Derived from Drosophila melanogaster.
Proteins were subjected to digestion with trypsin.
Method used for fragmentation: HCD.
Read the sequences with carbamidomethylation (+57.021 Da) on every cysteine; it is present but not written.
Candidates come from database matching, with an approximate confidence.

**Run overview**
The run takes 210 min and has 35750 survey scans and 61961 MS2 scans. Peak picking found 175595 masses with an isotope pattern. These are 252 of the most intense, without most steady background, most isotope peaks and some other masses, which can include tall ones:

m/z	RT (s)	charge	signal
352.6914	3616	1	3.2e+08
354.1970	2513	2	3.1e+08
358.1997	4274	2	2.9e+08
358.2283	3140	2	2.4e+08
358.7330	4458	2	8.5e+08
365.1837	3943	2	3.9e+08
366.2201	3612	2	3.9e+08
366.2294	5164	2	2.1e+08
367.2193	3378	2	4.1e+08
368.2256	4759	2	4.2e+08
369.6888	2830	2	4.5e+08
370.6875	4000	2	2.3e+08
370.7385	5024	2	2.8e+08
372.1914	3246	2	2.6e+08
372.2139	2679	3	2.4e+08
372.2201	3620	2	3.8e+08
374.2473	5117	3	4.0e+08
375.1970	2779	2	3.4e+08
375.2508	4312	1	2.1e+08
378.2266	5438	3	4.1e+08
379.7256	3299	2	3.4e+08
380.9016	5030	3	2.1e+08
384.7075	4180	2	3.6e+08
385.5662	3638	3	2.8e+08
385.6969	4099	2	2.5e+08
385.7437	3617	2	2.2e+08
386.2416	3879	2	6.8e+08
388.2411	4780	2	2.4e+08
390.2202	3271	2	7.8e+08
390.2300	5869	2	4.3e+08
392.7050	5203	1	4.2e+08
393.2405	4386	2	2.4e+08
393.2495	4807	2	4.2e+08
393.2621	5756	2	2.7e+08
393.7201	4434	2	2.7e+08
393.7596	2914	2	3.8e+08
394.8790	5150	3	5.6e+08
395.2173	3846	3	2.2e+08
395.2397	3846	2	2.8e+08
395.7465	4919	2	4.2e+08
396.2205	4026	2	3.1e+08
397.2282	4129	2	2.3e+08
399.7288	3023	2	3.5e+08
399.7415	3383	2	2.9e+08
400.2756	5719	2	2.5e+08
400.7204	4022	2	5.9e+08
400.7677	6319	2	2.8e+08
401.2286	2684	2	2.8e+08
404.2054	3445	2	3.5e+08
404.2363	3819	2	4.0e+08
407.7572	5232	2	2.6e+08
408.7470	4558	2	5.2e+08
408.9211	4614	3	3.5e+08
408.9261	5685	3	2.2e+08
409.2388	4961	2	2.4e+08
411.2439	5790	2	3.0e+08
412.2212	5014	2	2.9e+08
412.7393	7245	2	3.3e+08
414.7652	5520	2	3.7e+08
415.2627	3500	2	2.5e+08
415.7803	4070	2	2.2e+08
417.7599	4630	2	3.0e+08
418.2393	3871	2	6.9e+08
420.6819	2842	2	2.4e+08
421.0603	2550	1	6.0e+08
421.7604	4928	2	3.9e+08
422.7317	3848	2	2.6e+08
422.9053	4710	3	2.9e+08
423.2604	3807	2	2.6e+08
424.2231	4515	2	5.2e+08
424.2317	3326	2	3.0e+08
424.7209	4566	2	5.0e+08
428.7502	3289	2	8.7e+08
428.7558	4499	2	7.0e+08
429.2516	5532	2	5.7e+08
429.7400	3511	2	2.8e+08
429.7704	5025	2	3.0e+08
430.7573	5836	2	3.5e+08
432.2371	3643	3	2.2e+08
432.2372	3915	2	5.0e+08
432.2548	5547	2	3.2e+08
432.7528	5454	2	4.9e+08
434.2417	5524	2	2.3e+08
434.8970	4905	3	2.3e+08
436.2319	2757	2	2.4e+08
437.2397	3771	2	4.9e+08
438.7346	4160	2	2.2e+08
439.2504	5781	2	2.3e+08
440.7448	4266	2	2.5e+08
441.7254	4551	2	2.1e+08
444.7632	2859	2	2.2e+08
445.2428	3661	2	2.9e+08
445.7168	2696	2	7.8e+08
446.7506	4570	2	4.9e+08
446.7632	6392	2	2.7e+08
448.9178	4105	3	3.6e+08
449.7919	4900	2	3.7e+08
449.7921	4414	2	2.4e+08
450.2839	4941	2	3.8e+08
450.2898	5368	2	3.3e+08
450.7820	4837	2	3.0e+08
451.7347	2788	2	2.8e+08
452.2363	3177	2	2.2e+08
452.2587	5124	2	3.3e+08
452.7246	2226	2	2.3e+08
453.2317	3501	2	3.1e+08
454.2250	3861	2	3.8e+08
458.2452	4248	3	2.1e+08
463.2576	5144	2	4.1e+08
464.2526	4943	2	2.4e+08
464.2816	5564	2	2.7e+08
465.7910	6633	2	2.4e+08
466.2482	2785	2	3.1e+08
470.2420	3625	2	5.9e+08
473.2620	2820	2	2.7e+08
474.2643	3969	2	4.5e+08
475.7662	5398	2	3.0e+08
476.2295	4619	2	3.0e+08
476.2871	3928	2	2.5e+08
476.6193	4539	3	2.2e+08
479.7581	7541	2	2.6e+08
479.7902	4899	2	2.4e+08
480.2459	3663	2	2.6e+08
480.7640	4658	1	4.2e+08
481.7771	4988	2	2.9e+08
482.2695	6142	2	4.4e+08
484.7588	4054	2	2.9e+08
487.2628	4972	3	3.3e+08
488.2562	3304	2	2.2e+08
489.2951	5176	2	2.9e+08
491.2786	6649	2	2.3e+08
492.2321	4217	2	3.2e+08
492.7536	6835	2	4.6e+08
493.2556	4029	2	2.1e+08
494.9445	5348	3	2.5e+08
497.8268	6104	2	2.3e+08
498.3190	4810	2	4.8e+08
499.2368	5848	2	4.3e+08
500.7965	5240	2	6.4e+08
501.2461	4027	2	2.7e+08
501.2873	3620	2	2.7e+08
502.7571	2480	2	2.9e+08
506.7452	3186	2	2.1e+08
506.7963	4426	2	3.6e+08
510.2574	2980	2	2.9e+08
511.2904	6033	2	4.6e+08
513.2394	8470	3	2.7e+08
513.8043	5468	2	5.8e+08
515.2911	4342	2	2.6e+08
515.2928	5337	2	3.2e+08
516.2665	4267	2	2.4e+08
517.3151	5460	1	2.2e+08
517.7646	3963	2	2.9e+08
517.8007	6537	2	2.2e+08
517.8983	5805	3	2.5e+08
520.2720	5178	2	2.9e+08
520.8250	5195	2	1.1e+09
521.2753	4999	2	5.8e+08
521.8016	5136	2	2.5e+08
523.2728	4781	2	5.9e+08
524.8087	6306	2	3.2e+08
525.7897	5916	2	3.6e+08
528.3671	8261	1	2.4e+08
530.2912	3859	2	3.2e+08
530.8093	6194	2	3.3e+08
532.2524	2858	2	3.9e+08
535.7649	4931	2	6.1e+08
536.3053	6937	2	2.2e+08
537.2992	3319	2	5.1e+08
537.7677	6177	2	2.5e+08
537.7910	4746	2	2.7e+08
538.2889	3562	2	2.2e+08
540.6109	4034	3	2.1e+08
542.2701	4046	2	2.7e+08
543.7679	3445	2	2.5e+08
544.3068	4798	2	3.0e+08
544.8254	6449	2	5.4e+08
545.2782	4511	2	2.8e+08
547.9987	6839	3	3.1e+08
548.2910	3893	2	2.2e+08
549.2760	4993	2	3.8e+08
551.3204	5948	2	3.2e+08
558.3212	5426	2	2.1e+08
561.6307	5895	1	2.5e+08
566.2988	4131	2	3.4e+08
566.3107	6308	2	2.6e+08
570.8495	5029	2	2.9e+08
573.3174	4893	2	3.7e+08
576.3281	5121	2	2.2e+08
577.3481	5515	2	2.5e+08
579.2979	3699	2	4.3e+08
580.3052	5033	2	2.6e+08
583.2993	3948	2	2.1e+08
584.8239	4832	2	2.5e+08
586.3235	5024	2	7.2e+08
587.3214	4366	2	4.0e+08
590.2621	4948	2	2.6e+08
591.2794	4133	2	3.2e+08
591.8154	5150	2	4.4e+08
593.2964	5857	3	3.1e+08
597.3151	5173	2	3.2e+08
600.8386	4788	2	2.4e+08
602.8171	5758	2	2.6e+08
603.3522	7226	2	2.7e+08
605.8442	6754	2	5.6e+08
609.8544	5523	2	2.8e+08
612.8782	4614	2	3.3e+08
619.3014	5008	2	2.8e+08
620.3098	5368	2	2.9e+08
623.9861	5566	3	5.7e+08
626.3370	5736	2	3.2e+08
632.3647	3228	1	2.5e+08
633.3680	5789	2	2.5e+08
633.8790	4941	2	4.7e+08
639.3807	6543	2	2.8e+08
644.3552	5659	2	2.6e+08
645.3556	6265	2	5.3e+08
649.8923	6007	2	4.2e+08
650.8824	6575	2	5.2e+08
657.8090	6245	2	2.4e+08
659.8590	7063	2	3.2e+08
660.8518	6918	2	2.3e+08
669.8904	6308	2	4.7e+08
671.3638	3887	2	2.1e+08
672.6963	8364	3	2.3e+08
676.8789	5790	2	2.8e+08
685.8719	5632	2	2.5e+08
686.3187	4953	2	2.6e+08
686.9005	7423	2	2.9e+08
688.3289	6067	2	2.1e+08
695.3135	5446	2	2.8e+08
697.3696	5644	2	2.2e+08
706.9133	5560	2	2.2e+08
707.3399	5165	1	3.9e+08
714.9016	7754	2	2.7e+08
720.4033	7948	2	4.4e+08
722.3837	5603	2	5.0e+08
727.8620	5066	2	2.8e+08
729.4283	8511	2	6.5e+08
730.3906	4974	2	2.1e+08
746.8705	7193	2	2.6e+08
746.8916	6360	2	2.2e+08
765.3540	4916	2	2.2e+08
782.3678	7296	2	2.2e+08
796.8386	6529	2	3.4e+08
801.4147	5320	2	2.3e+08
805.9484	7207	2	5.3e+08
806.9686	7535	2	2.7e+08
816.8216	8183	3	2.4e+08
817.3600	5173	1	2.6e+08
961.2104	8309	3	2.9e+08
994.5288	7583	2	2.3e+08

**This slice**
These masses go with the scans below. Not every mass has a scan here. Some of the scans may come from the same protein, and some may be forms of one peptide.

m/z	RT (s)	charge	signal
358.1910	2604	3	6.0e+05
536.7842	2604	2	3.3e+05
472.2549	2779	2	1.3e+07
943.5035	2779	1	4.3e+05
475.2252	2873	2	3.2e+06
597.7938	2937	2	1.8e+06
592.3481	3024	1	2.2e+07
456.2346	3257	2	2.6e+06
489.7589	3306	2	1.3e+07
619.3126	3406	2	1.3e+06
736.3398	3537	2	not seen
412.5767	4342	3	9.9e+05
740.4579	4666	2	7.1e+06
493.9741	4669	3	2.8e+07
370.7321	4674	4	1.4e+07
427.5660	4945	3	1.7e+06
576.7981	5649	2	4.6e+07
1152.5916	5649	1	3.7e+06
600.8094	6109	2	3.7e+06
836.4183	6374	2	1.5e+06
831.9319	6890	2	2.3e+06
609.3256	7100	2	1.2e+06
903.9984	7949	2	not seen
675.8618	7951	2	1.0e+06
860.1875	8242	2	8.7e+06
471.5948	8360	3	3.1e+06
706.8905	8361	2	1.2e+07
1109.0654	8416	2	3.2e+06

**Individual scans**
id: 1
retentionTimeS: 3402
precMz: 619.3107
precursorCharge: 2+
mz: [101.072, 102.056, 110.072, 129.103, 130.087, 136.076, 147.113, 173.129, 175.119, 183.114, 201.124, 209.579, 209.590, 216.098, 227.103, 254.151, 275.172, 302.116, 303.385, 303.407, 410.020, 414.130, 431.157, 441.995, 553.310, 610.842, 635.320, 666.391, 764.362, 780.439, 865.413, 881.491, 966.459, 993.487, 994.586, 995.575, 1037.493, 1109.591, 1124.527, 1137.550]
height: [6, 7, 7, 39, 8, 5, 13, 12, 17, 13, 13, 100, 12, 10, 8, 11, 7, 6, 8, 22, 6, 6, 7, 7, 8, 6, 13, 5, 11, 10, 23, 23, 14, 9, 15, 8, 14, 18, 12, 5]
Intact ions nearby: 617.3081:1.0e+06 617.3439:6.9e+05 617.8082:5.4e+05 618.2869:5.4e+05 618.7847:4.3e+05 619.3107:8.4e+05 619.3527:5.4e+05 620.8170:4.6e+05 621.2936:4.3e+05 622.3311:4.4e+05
Annotation:
y1 +K 147.113
y3 +GA 275.172
y6 +TMQ 635.320
y7 +E 764.362
y8 +T 865.413
y9 +T 966.459
y10 +A 1037.493
y11 +S 1124.527
b2 +LS 201.124
y1-H2O 129.103
y1-NH3 130.087
b2-H2O 183.114
b3-H2O 254.151
a2 173.129
imm(Q) 101.072
imm(E) 102.056
Ranking:
1. LSATTETMQGAK [99%]

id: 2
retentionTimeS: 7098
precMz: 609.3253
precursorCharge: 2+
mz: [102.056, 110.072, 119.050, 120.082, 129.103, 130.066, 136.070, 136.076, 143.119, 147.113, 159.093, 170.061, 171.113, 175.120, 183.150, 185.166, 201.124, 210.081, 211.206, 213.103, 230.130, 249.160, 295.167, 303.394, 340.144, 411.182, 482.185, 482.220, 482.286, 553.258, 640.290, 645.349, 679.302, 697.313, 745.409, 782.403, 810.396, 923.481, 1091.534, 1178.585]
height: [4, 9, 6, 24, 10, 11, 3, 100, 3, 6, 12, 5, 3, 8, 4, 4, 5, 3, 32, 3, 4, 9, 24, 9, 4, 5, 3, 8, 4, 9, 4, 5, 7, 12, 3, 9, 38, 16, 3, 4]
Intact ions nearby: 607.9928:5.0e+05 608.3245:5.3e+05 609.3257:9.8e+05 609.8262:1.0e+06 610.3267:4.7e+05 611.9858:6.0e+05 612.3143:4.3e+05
Annotation:
y2 +YL 295.167
b3 +MAH 340.144
b4 +A 411.182
b5 +A 482.220
b6 +A 553.258
b7 +S 640.290
b8 +G 697.313
b9 +L 810.396
b10 +L 923.481
b8-H2O 679.302
a9 782.403
int. GL-CO 143.119
int. GL 171.113
imm(H) 110.072
imm(Y) 136.076
Ranking:
1. MAHAAASGLLYL [99%]

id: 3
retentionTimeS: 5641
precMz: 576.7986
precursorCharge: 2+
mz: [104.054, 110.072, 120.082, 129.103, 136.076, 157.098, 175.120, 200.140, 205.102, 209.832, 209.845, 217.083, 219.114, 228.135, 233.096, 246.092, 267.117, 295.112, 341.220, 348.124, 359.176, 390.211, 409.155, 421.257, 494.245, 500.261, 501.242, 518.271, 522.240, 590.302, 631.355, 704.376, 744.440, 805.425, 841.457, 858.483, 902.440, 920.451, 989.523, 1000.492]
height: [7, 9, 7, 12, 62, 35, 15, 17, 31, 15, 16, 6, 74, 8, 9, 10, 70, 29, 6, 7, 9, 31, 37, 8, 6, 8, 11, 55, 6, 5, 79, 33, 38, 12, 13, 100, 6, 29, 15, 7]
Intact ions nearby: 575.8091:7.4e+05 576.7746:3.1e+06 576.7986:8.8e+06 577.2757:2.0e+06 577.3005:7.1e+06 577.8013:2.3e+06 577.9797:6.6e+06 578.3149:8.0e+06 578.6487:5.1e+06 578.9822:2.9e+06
Annotation:
y1 +R 175.120
y4 +GAS 390.211
y5 +Q 518.271
y6 +L 631.355
y7 +L 744.440
y8 +N 858.483
y9 +M 989.523
b2 +YM 295.112
b3 +N 409.155
b4 +L 522.240
y5-H2O 500.261
y5-NH3 501.242
y8-NH3 841.457
a2 267.117
a4 494.245
int. NL-CO 200.140
int. NL 228.135
int. MN 246.092
int. NLL 341.220
int. MNL 359.176
imm(M) 104.054
imm(Y) 136.076
Ranking:
1. YMNLLQGASR [99%]

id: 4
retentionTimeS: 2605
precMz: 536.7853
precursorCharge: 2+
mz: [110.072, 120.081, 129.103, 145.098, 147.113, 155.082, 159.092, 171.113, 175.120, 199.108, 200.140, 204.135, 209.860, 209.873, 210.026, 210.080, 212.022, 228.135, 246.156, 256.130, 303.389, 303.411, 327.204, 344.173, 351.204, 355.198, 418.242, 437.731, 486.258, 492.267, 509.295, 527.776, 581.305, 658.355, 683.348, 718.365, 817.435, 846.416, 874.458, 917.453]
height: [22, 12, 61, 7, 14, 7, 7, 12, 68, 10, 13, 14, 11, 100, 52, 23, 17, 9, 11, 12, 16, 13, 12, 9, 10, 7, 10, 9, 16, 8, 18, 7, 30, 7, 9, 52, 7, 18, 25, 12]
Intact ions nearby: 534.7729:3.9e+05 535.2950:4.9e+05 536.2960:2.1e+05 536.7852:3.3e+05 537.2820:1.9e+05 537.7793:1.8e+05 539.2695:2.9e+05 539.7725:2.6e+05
Annotation:
y1 +R 175.120
y3 +KD 418.242
y4 +Y 581.305
y5 +H 718.365
y6 +V 817.435
y7 +G 874.458
y7++ 437.731
y8++ +P 486.258
b2 +TP 199.108
b3 +G 256.130
b4 +V 355.198
a2 171.113
a3 228.135
a4 327.204
prec-H2O++ 527.776
imm(H) 110.072
Ranking:
1. TPGVHYKDR [99%]

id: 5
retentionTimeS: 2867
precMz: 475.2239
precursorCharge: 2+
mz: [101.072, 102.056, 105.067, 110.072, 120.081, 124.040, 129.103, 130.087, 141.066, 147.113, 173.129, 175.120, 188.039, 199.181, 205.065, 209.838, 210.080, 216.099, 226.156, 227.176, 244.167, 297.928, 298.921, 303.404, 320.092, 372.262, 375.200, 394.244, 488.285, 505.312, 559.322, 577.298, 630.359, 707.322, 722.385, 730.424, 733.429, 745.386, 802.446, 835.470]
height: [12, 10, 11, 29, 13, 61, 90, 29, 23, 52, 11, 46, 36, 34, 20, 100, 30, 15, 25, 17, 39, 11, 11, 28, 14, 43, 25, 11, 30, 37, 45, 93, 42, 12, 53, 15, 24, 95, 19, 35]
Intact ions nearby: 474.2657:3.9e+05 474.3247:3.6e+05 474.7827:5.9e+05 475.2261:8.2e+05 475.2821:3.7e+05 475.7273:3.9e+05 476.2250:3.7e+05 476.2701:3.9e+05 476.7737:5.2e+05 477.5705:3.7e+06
Annotation:
y1 +R 175.120
y3 +AE 375.200
y4 +L 488.285
y5 +A 559.322
y6 +A 630.359
y7 +D 745.386
b2 +GM[Oxidation] 205.065
b3 +D 320.092
b2-CH4SO 141.066
imm(E) 102.056
Ranking:
1. GM[Oxidation]DAALAER [90%]

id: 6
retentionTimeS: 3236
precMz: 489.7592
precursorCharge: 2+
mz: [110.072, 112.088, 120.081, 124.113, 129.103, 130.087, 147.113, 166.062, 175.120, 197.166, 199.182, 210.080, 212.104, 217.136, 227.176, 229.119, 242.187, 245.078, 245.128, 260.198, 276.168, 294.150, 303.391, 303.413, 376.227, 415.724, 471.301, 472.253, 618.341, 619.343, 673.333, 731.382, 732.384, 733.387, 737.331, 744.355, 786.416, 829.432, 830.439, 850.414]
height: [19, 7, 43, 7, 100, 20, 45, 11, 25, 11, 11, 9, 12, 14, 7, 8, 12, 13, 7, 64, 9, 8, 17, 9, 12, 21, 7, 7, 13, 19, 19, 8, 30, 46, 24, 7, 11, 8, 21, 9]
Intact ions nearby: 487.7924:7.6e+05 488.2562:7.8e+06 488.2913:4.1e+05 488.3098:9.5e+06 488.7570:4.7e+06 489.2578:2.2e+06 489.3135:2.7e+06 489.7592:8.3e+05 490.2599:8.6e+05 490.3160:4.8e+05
Annotation:
y1 +K 147.113
y2 +M[Oxidation] 294.150
y6 737.331
y7 +I 850.414
b2 +KI 242.187
y1-H2O 129.103
y1-NH3 130.087
y6-CH4SO 673.333
y7-CH4SO 786.416
Ranking:
1. KIAGEWM[Oxidation]K [99%]

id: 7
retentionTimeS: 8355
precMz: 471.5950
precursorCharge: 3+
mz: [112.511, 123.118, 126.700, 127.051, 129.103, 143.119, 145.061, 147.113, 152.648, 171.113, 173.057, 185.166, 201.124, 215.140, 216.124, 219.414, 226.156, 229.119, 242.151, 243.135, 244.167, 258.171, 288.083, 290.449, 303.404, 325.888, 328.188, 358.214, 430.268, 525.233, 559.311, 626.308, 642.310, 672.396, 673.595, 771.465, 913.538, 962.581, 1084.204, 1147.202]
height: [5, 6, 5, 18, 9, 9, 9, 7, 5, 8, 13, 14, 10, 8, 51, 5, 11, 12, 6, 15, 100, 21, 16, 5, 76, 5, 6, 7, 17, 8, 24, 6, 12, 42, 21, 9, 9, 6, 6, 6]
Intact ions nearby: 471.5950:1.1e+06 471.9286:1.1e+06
Annotation:
y1 +K 147.113
y2 +P 244.167
y4 +SV 430.268
y5 +E 559.311
y6 +L 672.396
y7 +V 771.465
y9 +AA 913.538
b2 +GD 173.057
b3 +D 288.083
b7 642.310
y1-H2O 129.103
y2-H2O 226.156
y6-NH3++ 328.188
a2 145.061
int. VA-CO 143.119
int. VA 171.113
int. DL-CO 201.124
int. LE-CO 215.140
int. DL 229.119
int. VAA 242.151
int. LE 243.135
Ranking:
1. GDDLVAAVLESVPK [99%]

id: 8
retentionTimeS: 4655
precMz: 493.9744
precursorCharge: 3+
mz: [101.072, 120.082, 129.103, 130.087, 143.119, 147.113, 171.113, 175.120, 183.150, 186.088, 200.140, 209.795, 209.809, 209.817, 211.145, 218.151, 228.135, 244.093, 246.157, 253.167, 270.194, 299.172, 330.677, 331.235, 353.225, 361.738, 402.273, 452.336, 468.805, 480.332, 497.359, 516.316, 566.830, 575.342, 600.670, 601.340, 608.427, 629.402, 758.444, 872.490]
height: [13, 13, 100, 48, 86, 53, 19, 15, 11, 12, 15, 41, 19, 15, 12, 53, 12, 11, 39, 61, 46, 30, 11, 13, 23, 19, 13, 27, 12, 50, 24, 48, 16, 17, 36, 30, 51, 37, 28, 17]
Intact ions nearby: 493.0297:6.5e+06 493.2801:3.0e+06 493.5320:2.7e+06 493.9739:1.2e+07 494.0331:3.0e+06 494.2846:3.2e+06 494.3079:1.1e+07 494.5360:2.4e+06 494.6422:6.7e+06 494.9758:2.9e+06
Annotation:
y1 +K 147.113
y2 +A 218.151
y3 +I 331.235
y4 +A 402.273
y5 +N 516.316
y6 +I 629.402
y7 +E 758.444
y8 +N 872.490
b2 +LR 270.194
b4 +PL 480.332
b5 +K 608.427
b6++ +N 361.738
b10++ 575.342
y1-H2O 129.103
y1-NH3 130.087
y2-H2O 200.140
b2-NH3 253.167
b3-H2O++ 175.120
b6-NH3++ 353.225
b10-NH3++ 566.830
a4 452.336
int. PL-CO 183.150
int. NA 186.088
int. PL 211.145
int. IN 228.135
int. NE 244.093
int. INA 299.172
Ranking:
1. LRPLKNEINAIAK [99%]

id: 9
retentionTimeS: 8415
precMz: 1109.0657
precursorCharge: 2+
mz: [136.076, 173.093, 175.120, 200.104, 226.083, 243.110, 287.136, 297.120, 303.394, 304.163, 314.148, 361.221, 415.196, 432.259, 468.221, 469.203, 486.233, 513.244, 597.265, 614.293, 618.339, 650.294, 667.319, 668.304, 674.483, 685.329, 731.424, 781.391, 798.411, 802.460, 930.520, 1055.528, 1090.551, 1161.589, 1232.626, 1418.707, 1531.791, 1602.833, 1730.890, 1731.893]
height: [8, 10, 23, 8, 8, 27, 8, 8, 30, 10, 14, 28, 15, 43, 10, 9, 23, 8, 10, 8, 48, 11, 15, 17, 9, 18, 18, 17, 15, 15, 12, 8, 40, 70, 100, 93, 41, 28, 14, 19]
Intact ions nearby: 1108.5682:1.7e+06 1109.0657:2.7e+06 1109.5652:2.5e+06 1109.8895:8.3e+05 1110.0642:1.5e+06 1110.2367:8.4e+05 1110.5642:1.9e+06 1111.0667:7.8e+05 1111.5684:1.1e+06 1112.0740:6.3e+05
Annotation:
y1 +R 175.120
y3 +SV 361.221
y4 +A 432.259
y5 +W 618.339
y6 +L 731.424
y7 +A 802.460
y8 +Q 930.520
y9 +C 1090.551
y10 +A 1161.589
y11 +A 1232.626
y12 +W 1418.707
y13 +L 1531.791
y14 +A 1602.833
y15 +Q 1730.890
b2 +TA 173.093
b3 +N 287.136
b4 +Q 415.196
b5 +A 486.233
b6 +Q 614.293
b7 +A 685.329
b8 +L 798.411
b10 +WA 1055.528
b5-H2O 468.221
b5-NH3 469.203
b6-NH3 597.265
b7-H2O 667.319
b7-NH3 668.304
b8-NH3 781.391
int. QA 200.104
int. NQ 243.110
int. ANQ 314.148
y15 iso1 1731.893
Ranking:
1. TANQAQALWAACQALWASVR selected as M+1 [99%]

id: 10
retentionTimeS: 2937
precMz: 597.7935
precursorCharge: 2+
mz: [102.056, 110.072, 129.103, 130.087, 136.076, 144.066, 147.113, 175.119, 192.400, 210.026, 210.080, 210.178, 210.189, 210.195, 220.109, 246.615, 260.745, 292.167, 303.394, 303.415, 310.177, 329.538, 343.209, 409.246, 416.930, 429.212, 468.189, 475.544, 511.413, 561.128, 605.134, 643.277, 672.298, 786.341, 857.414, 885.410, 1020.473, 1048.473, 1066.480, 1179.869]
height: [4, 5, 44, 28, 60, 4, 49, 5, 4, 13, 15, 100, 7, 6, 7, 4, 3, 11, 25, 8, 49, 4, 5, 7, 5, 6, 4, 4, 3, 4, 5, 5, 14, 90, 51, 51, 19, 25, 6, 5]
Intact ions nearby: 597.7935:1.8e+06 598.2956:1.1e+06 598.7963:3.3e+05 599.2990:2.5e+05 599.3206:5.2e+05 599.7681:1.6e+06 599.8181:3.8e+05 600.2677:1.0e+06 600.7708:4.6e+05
Annotation:
y1 +K 147.113
y2 +Y 310.177
y3 +V 409.246
b1 +[Acetyl]-T 144.066
b3 +ER 429.212
b5 +EN 672.298
b6 +N 786.341
b7 +V 885.410
b8 +Y 1048.473
y1-H2O 129.103
y1-NH3 130.087
y2-H2O 292.167
a7 857.414
a8 1020.473
imm(E) 102.056
imm(Y) 136.076
Ranking:
1. [Acetyl]-TERENNVYK [99%]

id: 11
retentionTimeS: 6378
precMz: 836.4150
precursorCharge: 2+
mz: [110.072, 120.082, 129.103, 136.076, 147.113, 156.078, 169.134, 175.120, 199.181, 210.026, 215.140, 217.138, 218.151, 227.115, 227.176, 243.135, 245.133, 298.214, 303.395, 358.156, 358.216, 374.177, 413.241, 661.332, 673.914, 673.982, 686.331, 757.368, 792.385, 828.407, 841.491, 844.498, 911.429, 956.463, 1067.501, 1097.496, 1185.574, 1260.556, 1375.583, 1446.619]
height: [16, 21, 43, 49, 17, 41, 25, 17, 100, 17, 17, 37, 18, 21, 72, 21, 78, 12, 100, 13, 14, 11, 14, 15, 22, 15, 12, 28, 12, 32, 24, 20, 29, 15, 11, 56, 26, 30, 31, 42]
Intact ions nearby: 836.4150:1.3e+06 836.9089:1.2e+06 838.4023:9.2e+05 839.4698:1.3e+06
Annotation:
y1 +H 156.078
y2 +A 227.115
y3 +M 358.156
y6 +NTL 686.331
y7 +A 757.368
y8 +A 828.407
y9 +Q 956.463
y11 +TQ 1185.574
b2 +LM 245.133
b3 +L 358.216
y10-NH3 1067.501
a2 217.138
int. MLE 374.177
imm(H) 110.072
Ranking:
1. LMLETQQAANTLMAH [99%]

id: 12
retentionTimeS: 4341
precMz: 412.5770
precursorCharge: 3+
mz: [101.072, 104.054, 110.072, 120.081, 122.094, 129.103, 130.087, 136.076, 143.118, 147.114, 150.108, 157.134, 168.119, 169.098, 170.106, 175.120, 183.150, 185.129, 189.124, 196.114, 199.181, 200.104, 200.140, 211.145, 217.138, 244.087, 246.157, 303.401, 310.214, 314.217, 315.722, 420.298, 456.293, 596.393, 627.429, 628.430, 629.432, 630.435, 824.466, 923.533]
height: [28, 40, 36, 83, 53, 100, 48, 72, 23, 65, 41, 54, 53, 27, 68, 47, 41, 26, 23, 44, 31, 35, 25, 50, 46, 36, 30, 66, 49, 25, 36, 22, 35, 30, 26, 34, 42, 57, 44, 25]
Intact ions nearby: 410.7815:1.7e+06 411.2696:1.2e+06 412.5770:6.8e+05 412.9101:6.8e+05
Annotation:
y1 +K 147.114
y7 824.466
y8 +V 923.533
b2 +LA 185.129
y1-H2O 129.103
y1-NH3 130.087
a2 157.134
imm(Q) 101.072
imm(H) 110.072
Ranking:
1. LAQVGQEHLLK [90%]

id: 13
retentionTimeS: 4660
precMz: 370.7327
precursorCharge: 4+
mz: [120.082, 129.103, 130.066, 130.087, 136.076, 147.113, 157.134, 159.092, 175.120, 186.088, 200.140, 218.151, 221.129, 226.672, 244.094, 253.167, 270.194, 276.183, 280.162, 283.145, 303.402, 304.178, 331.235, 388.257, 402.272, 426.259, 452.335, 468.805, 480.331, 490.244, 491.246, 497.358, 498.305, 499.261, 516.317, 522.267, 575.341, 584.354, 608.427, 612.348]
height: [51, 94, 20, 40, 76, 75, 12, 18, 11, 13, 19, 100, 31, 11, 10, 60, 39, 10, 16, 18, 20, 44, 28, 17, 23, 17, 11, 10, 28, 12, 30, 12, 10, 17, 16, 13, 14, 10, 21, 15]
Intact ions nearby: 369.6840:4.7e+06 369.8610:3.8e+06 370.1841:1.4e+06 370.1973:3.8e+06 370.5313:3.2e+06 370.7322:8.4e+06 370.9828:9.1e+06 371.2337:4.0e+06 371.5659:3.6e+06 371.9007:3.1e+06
The same neutral mass as scan 8, at another charge and at about the same time. The peaks in common include that scan's b4, b5, b10++, y1, y2, y3, y4 and y5.
Annotation:
y1 +K 147.113
y2 +A 218.151
y3 +I 331.235
y4 +A 402.272
y5 +N 516.317
b2 +LR 270.194
b4 +PL 480.331
b5 +K 608.427
b7++ +NE 426.259
b10++ +INA 575.341
y1-H2O 129.103
y1-NH3 130.087
y2-H2O 200.140
b2-NH3 253.167
b3-H2O++ 175.120
a4 452.335
int. NA 186.088
int. NE 244.094
Ranking:
1. LRPLKNEINAIAK [99%]

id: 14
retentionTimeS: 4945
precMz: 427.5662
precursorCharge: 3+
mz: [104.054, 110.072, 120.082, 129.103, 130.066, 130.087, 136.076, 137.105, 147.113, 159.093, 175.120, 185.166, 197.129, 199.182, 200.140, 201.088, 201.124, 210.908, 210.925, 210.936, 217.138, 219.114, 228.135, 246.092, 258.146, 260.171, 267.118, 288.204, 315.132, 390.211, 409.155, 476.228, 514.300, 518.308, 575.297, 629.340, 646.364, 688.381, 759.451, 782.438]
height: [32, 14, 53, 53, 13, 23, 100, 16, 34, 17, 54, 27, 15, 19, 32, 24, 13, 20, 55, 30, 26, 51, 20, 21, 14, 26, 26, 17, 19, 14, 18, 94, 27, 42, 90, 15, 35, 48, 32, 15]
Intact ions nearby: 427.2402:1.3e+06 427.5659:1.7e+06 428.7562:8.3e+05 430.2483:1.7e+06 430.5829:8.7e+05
Relative to scan 3, the neutral mass is about 128.09 Da heavier. Recurring here: that scan's b3. Moved by the same mass: that scan's y4 to 518.308 (y5 here), y5 to 646.364 (y6 here), y6 to 759.451 (y7 here).
Annotation:
y1 +K 147.113
y5 518.308
y6 +Q 646.364
y7 +L 759.451
b3 +YMN 409.155
y1-H2O 129.103
y1-NH3 130.087
y6-NH3 629.340
a2 267.118
imm(M) 104.054
imm(Y) 136.076
Ranking:
1. YMNLLQGASRK [99%]

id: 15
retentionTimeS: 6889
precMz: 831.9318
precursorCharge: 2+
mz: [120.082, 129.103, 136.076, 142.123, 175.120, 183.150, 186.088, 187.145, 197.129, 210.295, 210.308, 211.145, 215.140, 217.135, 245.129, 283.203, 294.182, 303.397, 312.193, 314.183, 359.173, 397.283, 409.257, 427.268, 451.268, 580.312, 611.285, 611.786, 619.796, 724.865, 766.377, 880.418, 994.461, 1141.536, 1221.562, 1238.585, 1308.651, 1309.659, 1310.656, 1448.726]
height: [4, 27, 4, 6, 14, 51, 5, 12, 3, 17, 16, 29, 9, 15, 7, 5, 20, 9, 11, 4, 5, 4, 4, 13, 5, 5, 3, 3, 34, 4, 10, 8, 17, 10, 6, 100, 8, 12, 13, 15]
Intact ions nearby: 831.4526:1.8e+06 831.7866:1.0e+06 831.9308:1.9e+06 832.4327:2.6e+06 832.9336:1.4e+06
Annotation:
y1 +R 175.120
y3 +YL 451.268
y4 +E 580.312
y6 +GE 766.377
y7 +N 880.418
y8 +N 994.461
y9 +F 1141.536
y10 +P 1238.585
y10++ 619.796
y12 +PL 1448.726
y12++ 724.865
b2 +IT 215.140
b3 +P 312.193
y10-NH3 1221.562
y10-NH3++ 611.285
b2-H2O 197.129
b3-H2O 294.182
a2 187.145
int. PL-CO 183.150
int. PL 211.145
int. PF-CO 217.135
int. PF 245.129
int. PFN 359.173
imm(F) 120.082
imm(Y) 136.076
y10-NH3++ iso1 611.786
Ranking:
1. ITPLPFNNGEEYLR [99%]

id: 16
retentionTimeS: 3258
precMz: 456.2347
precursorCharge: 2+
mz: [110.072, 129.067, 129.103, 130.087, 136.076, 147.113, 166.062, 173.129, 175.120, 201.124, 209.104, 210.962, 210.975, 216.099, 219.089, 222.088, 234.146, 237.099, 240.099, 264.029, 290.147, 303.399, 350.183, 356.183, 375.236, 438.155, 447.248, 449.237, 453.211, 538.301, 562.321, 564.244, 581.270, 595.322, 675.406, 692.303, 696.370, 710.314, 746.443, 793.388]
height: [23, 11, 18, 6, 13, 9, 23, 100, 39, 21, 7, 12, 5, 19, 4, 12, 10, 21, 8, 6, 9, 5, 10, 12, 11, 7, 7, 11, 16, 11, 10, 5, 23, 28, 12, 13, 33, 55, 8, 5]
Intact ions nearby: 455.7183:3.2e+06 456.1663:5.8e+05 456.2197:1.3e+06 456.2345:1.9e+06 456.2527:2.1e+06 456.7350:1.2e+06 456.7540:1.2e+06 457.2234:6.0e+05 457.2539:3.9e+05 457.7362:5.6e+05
Annotation:
y1 +R 175.120
y3 +SI 375.236
y4 +Y 538.301
y5 +G 595.322
y6 +T 696.370
b2 +TN 216.099
y7-NH3 793.388
imm(Y) 136.076
Ranking:
1. TNTGYSIR [99%]

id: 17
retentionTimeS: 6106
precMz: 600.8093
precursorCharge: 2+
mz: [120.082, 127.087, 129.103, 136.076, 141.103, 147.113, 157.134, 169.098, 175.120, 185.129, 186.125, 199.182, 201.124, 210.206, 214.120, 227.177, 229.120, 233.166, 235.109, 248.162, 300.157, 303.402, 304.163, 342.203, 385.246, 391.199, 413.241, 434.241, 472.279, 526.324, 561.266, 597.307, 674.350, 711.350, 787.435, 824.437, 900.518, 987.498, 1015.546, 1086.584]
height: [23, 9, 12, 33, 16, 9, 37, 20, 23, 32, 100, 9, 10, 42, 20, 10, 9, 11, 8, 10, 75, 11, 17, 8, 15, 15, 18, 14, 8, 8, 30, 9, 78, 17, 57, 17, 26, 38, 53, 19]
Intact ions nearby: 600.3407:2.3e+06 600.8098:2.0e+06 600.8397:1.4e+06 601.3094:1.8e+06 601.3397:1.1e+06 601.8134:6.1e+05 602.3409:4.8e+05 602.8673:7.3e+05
Annotation:
y1 +K 147.113
y2 +T 248.162
y3 +W 434.241
y4 +Y 597.307
y5 +N 711.350
y6 +I 824.437
y7 +Y 987.498
b2 +NV 214.120
y1-H2O 129.103
a2 186.125
int. YIN 391.199
imm(Y) 136.076
Ranking:
1. NVYINYWTK [99%]
Apparently also in the isolation window: LADLLLQEER [z=2] - y1 175.120, b2 185.129, b3 300.157, y2 304.163, b4 413.241, b5 526.324, y4 561.266, y5 674.350, y6 787.435, y7 900.518, y8 1015.546, y9 1086.584

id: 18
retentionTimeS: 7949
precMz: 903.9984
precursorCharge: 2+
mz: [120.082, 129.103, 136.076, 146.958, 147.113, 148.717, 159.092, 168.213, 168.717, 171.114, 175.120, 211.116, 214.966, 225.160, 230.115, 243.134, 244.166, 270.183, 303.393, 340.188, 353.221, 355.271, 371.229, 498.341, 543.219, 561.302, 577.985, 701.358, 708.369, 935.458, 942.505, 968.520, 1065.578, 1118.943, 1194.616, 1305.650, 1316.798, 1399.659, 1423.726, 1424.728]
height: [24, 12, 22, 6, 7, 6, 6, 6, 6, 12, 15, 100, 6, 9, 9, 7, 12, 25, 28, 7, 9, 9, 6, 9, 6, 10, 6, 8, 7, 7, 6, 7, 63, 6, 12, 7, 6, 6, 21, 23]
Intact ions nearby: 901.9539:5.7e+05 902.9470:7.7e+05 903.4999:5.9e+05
Annotation:
y1 +R 175.120
y5 561.302
y6 +F 708.369
y8 +FL 968.520
y9 +P 1065.578
y10 +E 1194.616
y12 +TQ 1423.726
b2 +IG 171.114
b3 +V 270.183
y11-NH3 1305.650
int. GVIT 371.229
imm(F) 120.082
y12 iso1 1424.728
Ranking:
1. IGVITQEPFLFEGTVR selected as M+1 [99%]

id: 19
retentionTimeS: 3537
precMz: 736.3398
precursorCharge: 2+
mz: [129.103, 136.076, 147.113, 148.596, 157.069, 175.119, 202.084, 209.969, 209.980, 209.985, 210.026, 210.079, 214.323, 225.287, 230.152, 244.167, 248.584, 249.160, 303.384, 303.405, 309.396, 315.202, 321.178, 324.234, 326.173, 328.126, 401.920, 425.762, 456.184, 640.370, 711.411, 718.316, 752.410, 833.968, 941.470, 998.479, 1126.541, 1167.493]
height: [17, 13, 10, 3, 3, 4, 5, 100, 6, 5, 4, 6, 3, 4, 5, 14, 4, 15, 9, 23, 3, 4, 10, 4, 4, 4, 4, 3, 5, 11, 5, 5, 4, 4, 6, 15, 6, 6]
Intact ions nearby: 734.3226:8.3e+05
Annotation:
y1 +K 147.113
y2 +P 244.167
y3 +A 315.202
y6 +PLD 640.370
y7 +A 711.411
y9 +DD 941.470
y10 +G 998.479
y12 +GA 1126.541
b3 +GSG 202.084
y1-H2O 129.103
b5-H2O 328.126
b7-H2O 456.184
int. PLD 326.173
Ranking:
1. GSGGSGAGDDAPLDAPK [99%]

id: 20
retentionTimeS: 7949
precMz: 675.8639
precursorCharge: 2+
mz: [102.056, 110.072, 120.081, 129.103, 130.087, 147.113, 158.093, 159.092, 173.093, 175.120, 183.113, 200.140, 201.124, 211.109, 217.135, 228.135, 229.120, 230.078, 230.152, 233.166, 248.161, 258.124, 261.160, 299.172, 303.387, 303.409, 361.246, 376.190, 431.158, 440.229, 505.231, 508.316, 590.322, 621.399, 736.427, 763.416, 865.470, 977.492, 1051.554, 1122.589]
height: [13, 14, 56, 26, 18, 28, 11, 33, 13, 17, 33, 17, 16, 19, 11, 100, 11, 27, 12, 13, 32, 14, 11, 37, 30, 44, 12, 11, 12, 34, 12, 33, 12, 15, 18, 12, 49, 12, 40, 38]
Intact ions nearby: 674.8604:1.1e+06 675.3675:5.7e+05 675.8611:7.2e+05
Annotation:
y1 +K 147.113
y2 +T 248.161
y3 +I 361.246
y4 +F 508.316
y5 +I 621.399
y6 +D 736.427
y7 +E 865.470
y8 +W 1051.554
y9 +A 1122.589
b2 +IN 228.135
b3 +A 299.172
y1-H2O 129.103
y1-NH3 130.087
y2-H2O 230.152
b2-NH3 211.109
a2 200.140
int. DI-CO 201.124
int. DI 229.120
int. IF-CO 233.166
int. AW 258.124
int. IF 261.160
int. DIF 376.190
int. WED 431.158
int. EDIF 505.231
imm(E) 102.056
imm(F) 120.081
imm(W) 159.092
Ranking:
1. INAWEDIFITK selected as M+1 [99%]

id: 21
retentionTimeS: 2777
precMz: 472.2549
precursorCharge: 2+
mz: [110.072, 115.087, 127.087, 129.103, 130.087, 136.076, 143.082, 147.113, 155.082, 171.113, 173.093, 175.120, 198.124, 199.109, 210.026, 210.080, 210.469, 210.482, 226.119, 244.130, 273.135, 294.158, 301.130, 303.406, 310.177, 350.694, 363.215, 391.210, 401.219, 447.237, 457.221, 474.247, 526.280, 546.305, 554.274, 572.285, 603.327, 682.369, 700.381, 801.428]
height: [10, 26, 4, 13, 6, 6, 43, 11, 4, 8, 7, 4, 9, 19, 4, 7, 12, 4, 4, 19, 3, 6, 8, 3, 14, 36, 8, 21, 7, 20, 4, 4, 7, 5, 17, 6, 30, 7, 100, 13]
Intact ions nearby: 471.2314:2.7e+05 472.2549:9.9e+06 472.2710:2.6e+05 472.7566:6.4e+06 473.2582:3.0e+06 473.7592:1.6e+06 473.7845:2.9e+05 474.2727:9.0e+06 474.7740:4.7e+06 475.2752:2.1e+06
Annotation:
y1 +K 147.113
y2 +Y 310.177
y3 +H 447.237
y4 +V 546.305
y5 +G 603.327
y6 +P 700.381
y6++ 350.694
y7 +T 801.428
y7++ 401.219
b2 +AA 143.082
b3 +T 244.130
y1-H2O 129.103
y1-NH3 130.087
b3-H2O 226.119
a2 115.087
int. PG-CO 127.087
int. PG 155.082
int. TP-CO 171.113
int. AT 173.093
int. TP 199.109
int. HY-CO 273.135
int. GVH 294.158
int. HY 301.130
int. PGVH 391.210
int. GVHY 457.221
int. PGVHY 554.274
imm(H) 110.072
imm(Y) 136.076
Ranking:
1. AATPGVHYK [99%]

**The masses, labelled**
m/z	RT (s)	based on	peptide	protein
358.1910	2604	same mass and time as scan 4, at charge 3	TPGVHYKDR	Mitofilin
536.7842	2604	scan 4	TPGVHYKDR	Mitofilin
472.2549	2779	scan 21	AATPGVHYK	Mitofilin
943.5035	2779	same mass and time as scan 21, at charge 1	AATPGVHYK	Mitofilin
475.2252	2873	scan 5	GM[Oxidation]DAALAER	Mitofilin
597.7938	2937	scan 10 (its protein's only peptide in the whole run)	[Acetyl]-TERENNVYK	14-3-3epsilon (rests on one peptide)
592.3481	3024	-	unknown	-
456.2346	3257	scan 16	TNTGYSIR	BNIP3
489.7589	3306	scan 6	KIAGEWM[Oxidation]K	Mitofilin
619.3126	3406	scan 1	LSATTETMQGAK	LD42916p (Q9VLP5)
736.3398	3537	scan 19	GSGGSGAGDDAPLDAPK	LD42916p (Q9VLP5)
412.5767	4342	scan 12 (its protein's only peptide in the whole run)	LAQVGQEHLLK	mmy (rests on one peptide)
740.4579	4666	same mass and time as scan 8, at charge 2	LRPLKNEINAIAK	Mitofilin
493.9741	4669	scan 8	LRPLKNEINAIAK	Mitofilin
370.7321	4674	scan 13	LRPLKNEINAIAK	Mitofilin
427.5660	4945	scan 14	YMNLLQGASRK	Mitofilin
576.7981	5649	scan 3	YMNLLQGASR	Mitofilin
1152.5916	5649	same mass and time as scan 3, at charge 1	YMNLLQGASR	Mitofilin
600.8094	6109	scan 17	NVYINYWTK	BNIP3
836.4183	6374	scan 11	LMLETQQAANTLMAH	Mitofilin
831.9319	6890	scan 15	ITPLPFNNGEEYLR	BNIP3
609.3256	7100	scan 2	MAHAAASGLLYL	Mitofilin
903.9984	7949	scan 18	IGVITQEPFLFEGTVR selected as M+1	LD42916p (Q9VLP5)
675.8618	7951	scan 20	INAWEDIFITK selected as M+1	LD42916p (Q9VLP5)
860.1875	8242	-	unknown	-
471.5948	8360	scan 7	GDDLVAAVLESVPK	Mitofilin
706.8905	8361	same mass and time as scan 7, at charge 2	GDDLVAAVLESVPK	Mitofilin
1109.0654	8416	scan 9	TANQAQALWAACQALWASVR selected as M+1	Mitofilin

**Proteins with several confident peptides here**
- Scans 1, 18, 19 and 20: 4 peptides of LD42916p (Dmel\CG7806, Q9VLP5). These scans cover residues 468-479, 483-493, 601-617 and 1317-1332 of its 1487 residues.
- Scans 2, 3, 4, 5, 6, 7, 8, 9, 11, 13, 14 and 21: 11 peptides of MICOS complex subunit Mic60 (Mitofilin, P91928). These scans cover residues 525-533, 539-582, 586-599, 695-712 and 716-739 of its 739 residues.
- Scans 15, 16 and 17: 3 peptides of BNIP3, isoform A (BNIP3, Q9VPD6). These scans cover residues 34-47, 96-104 and 145-152 of its 201 residues.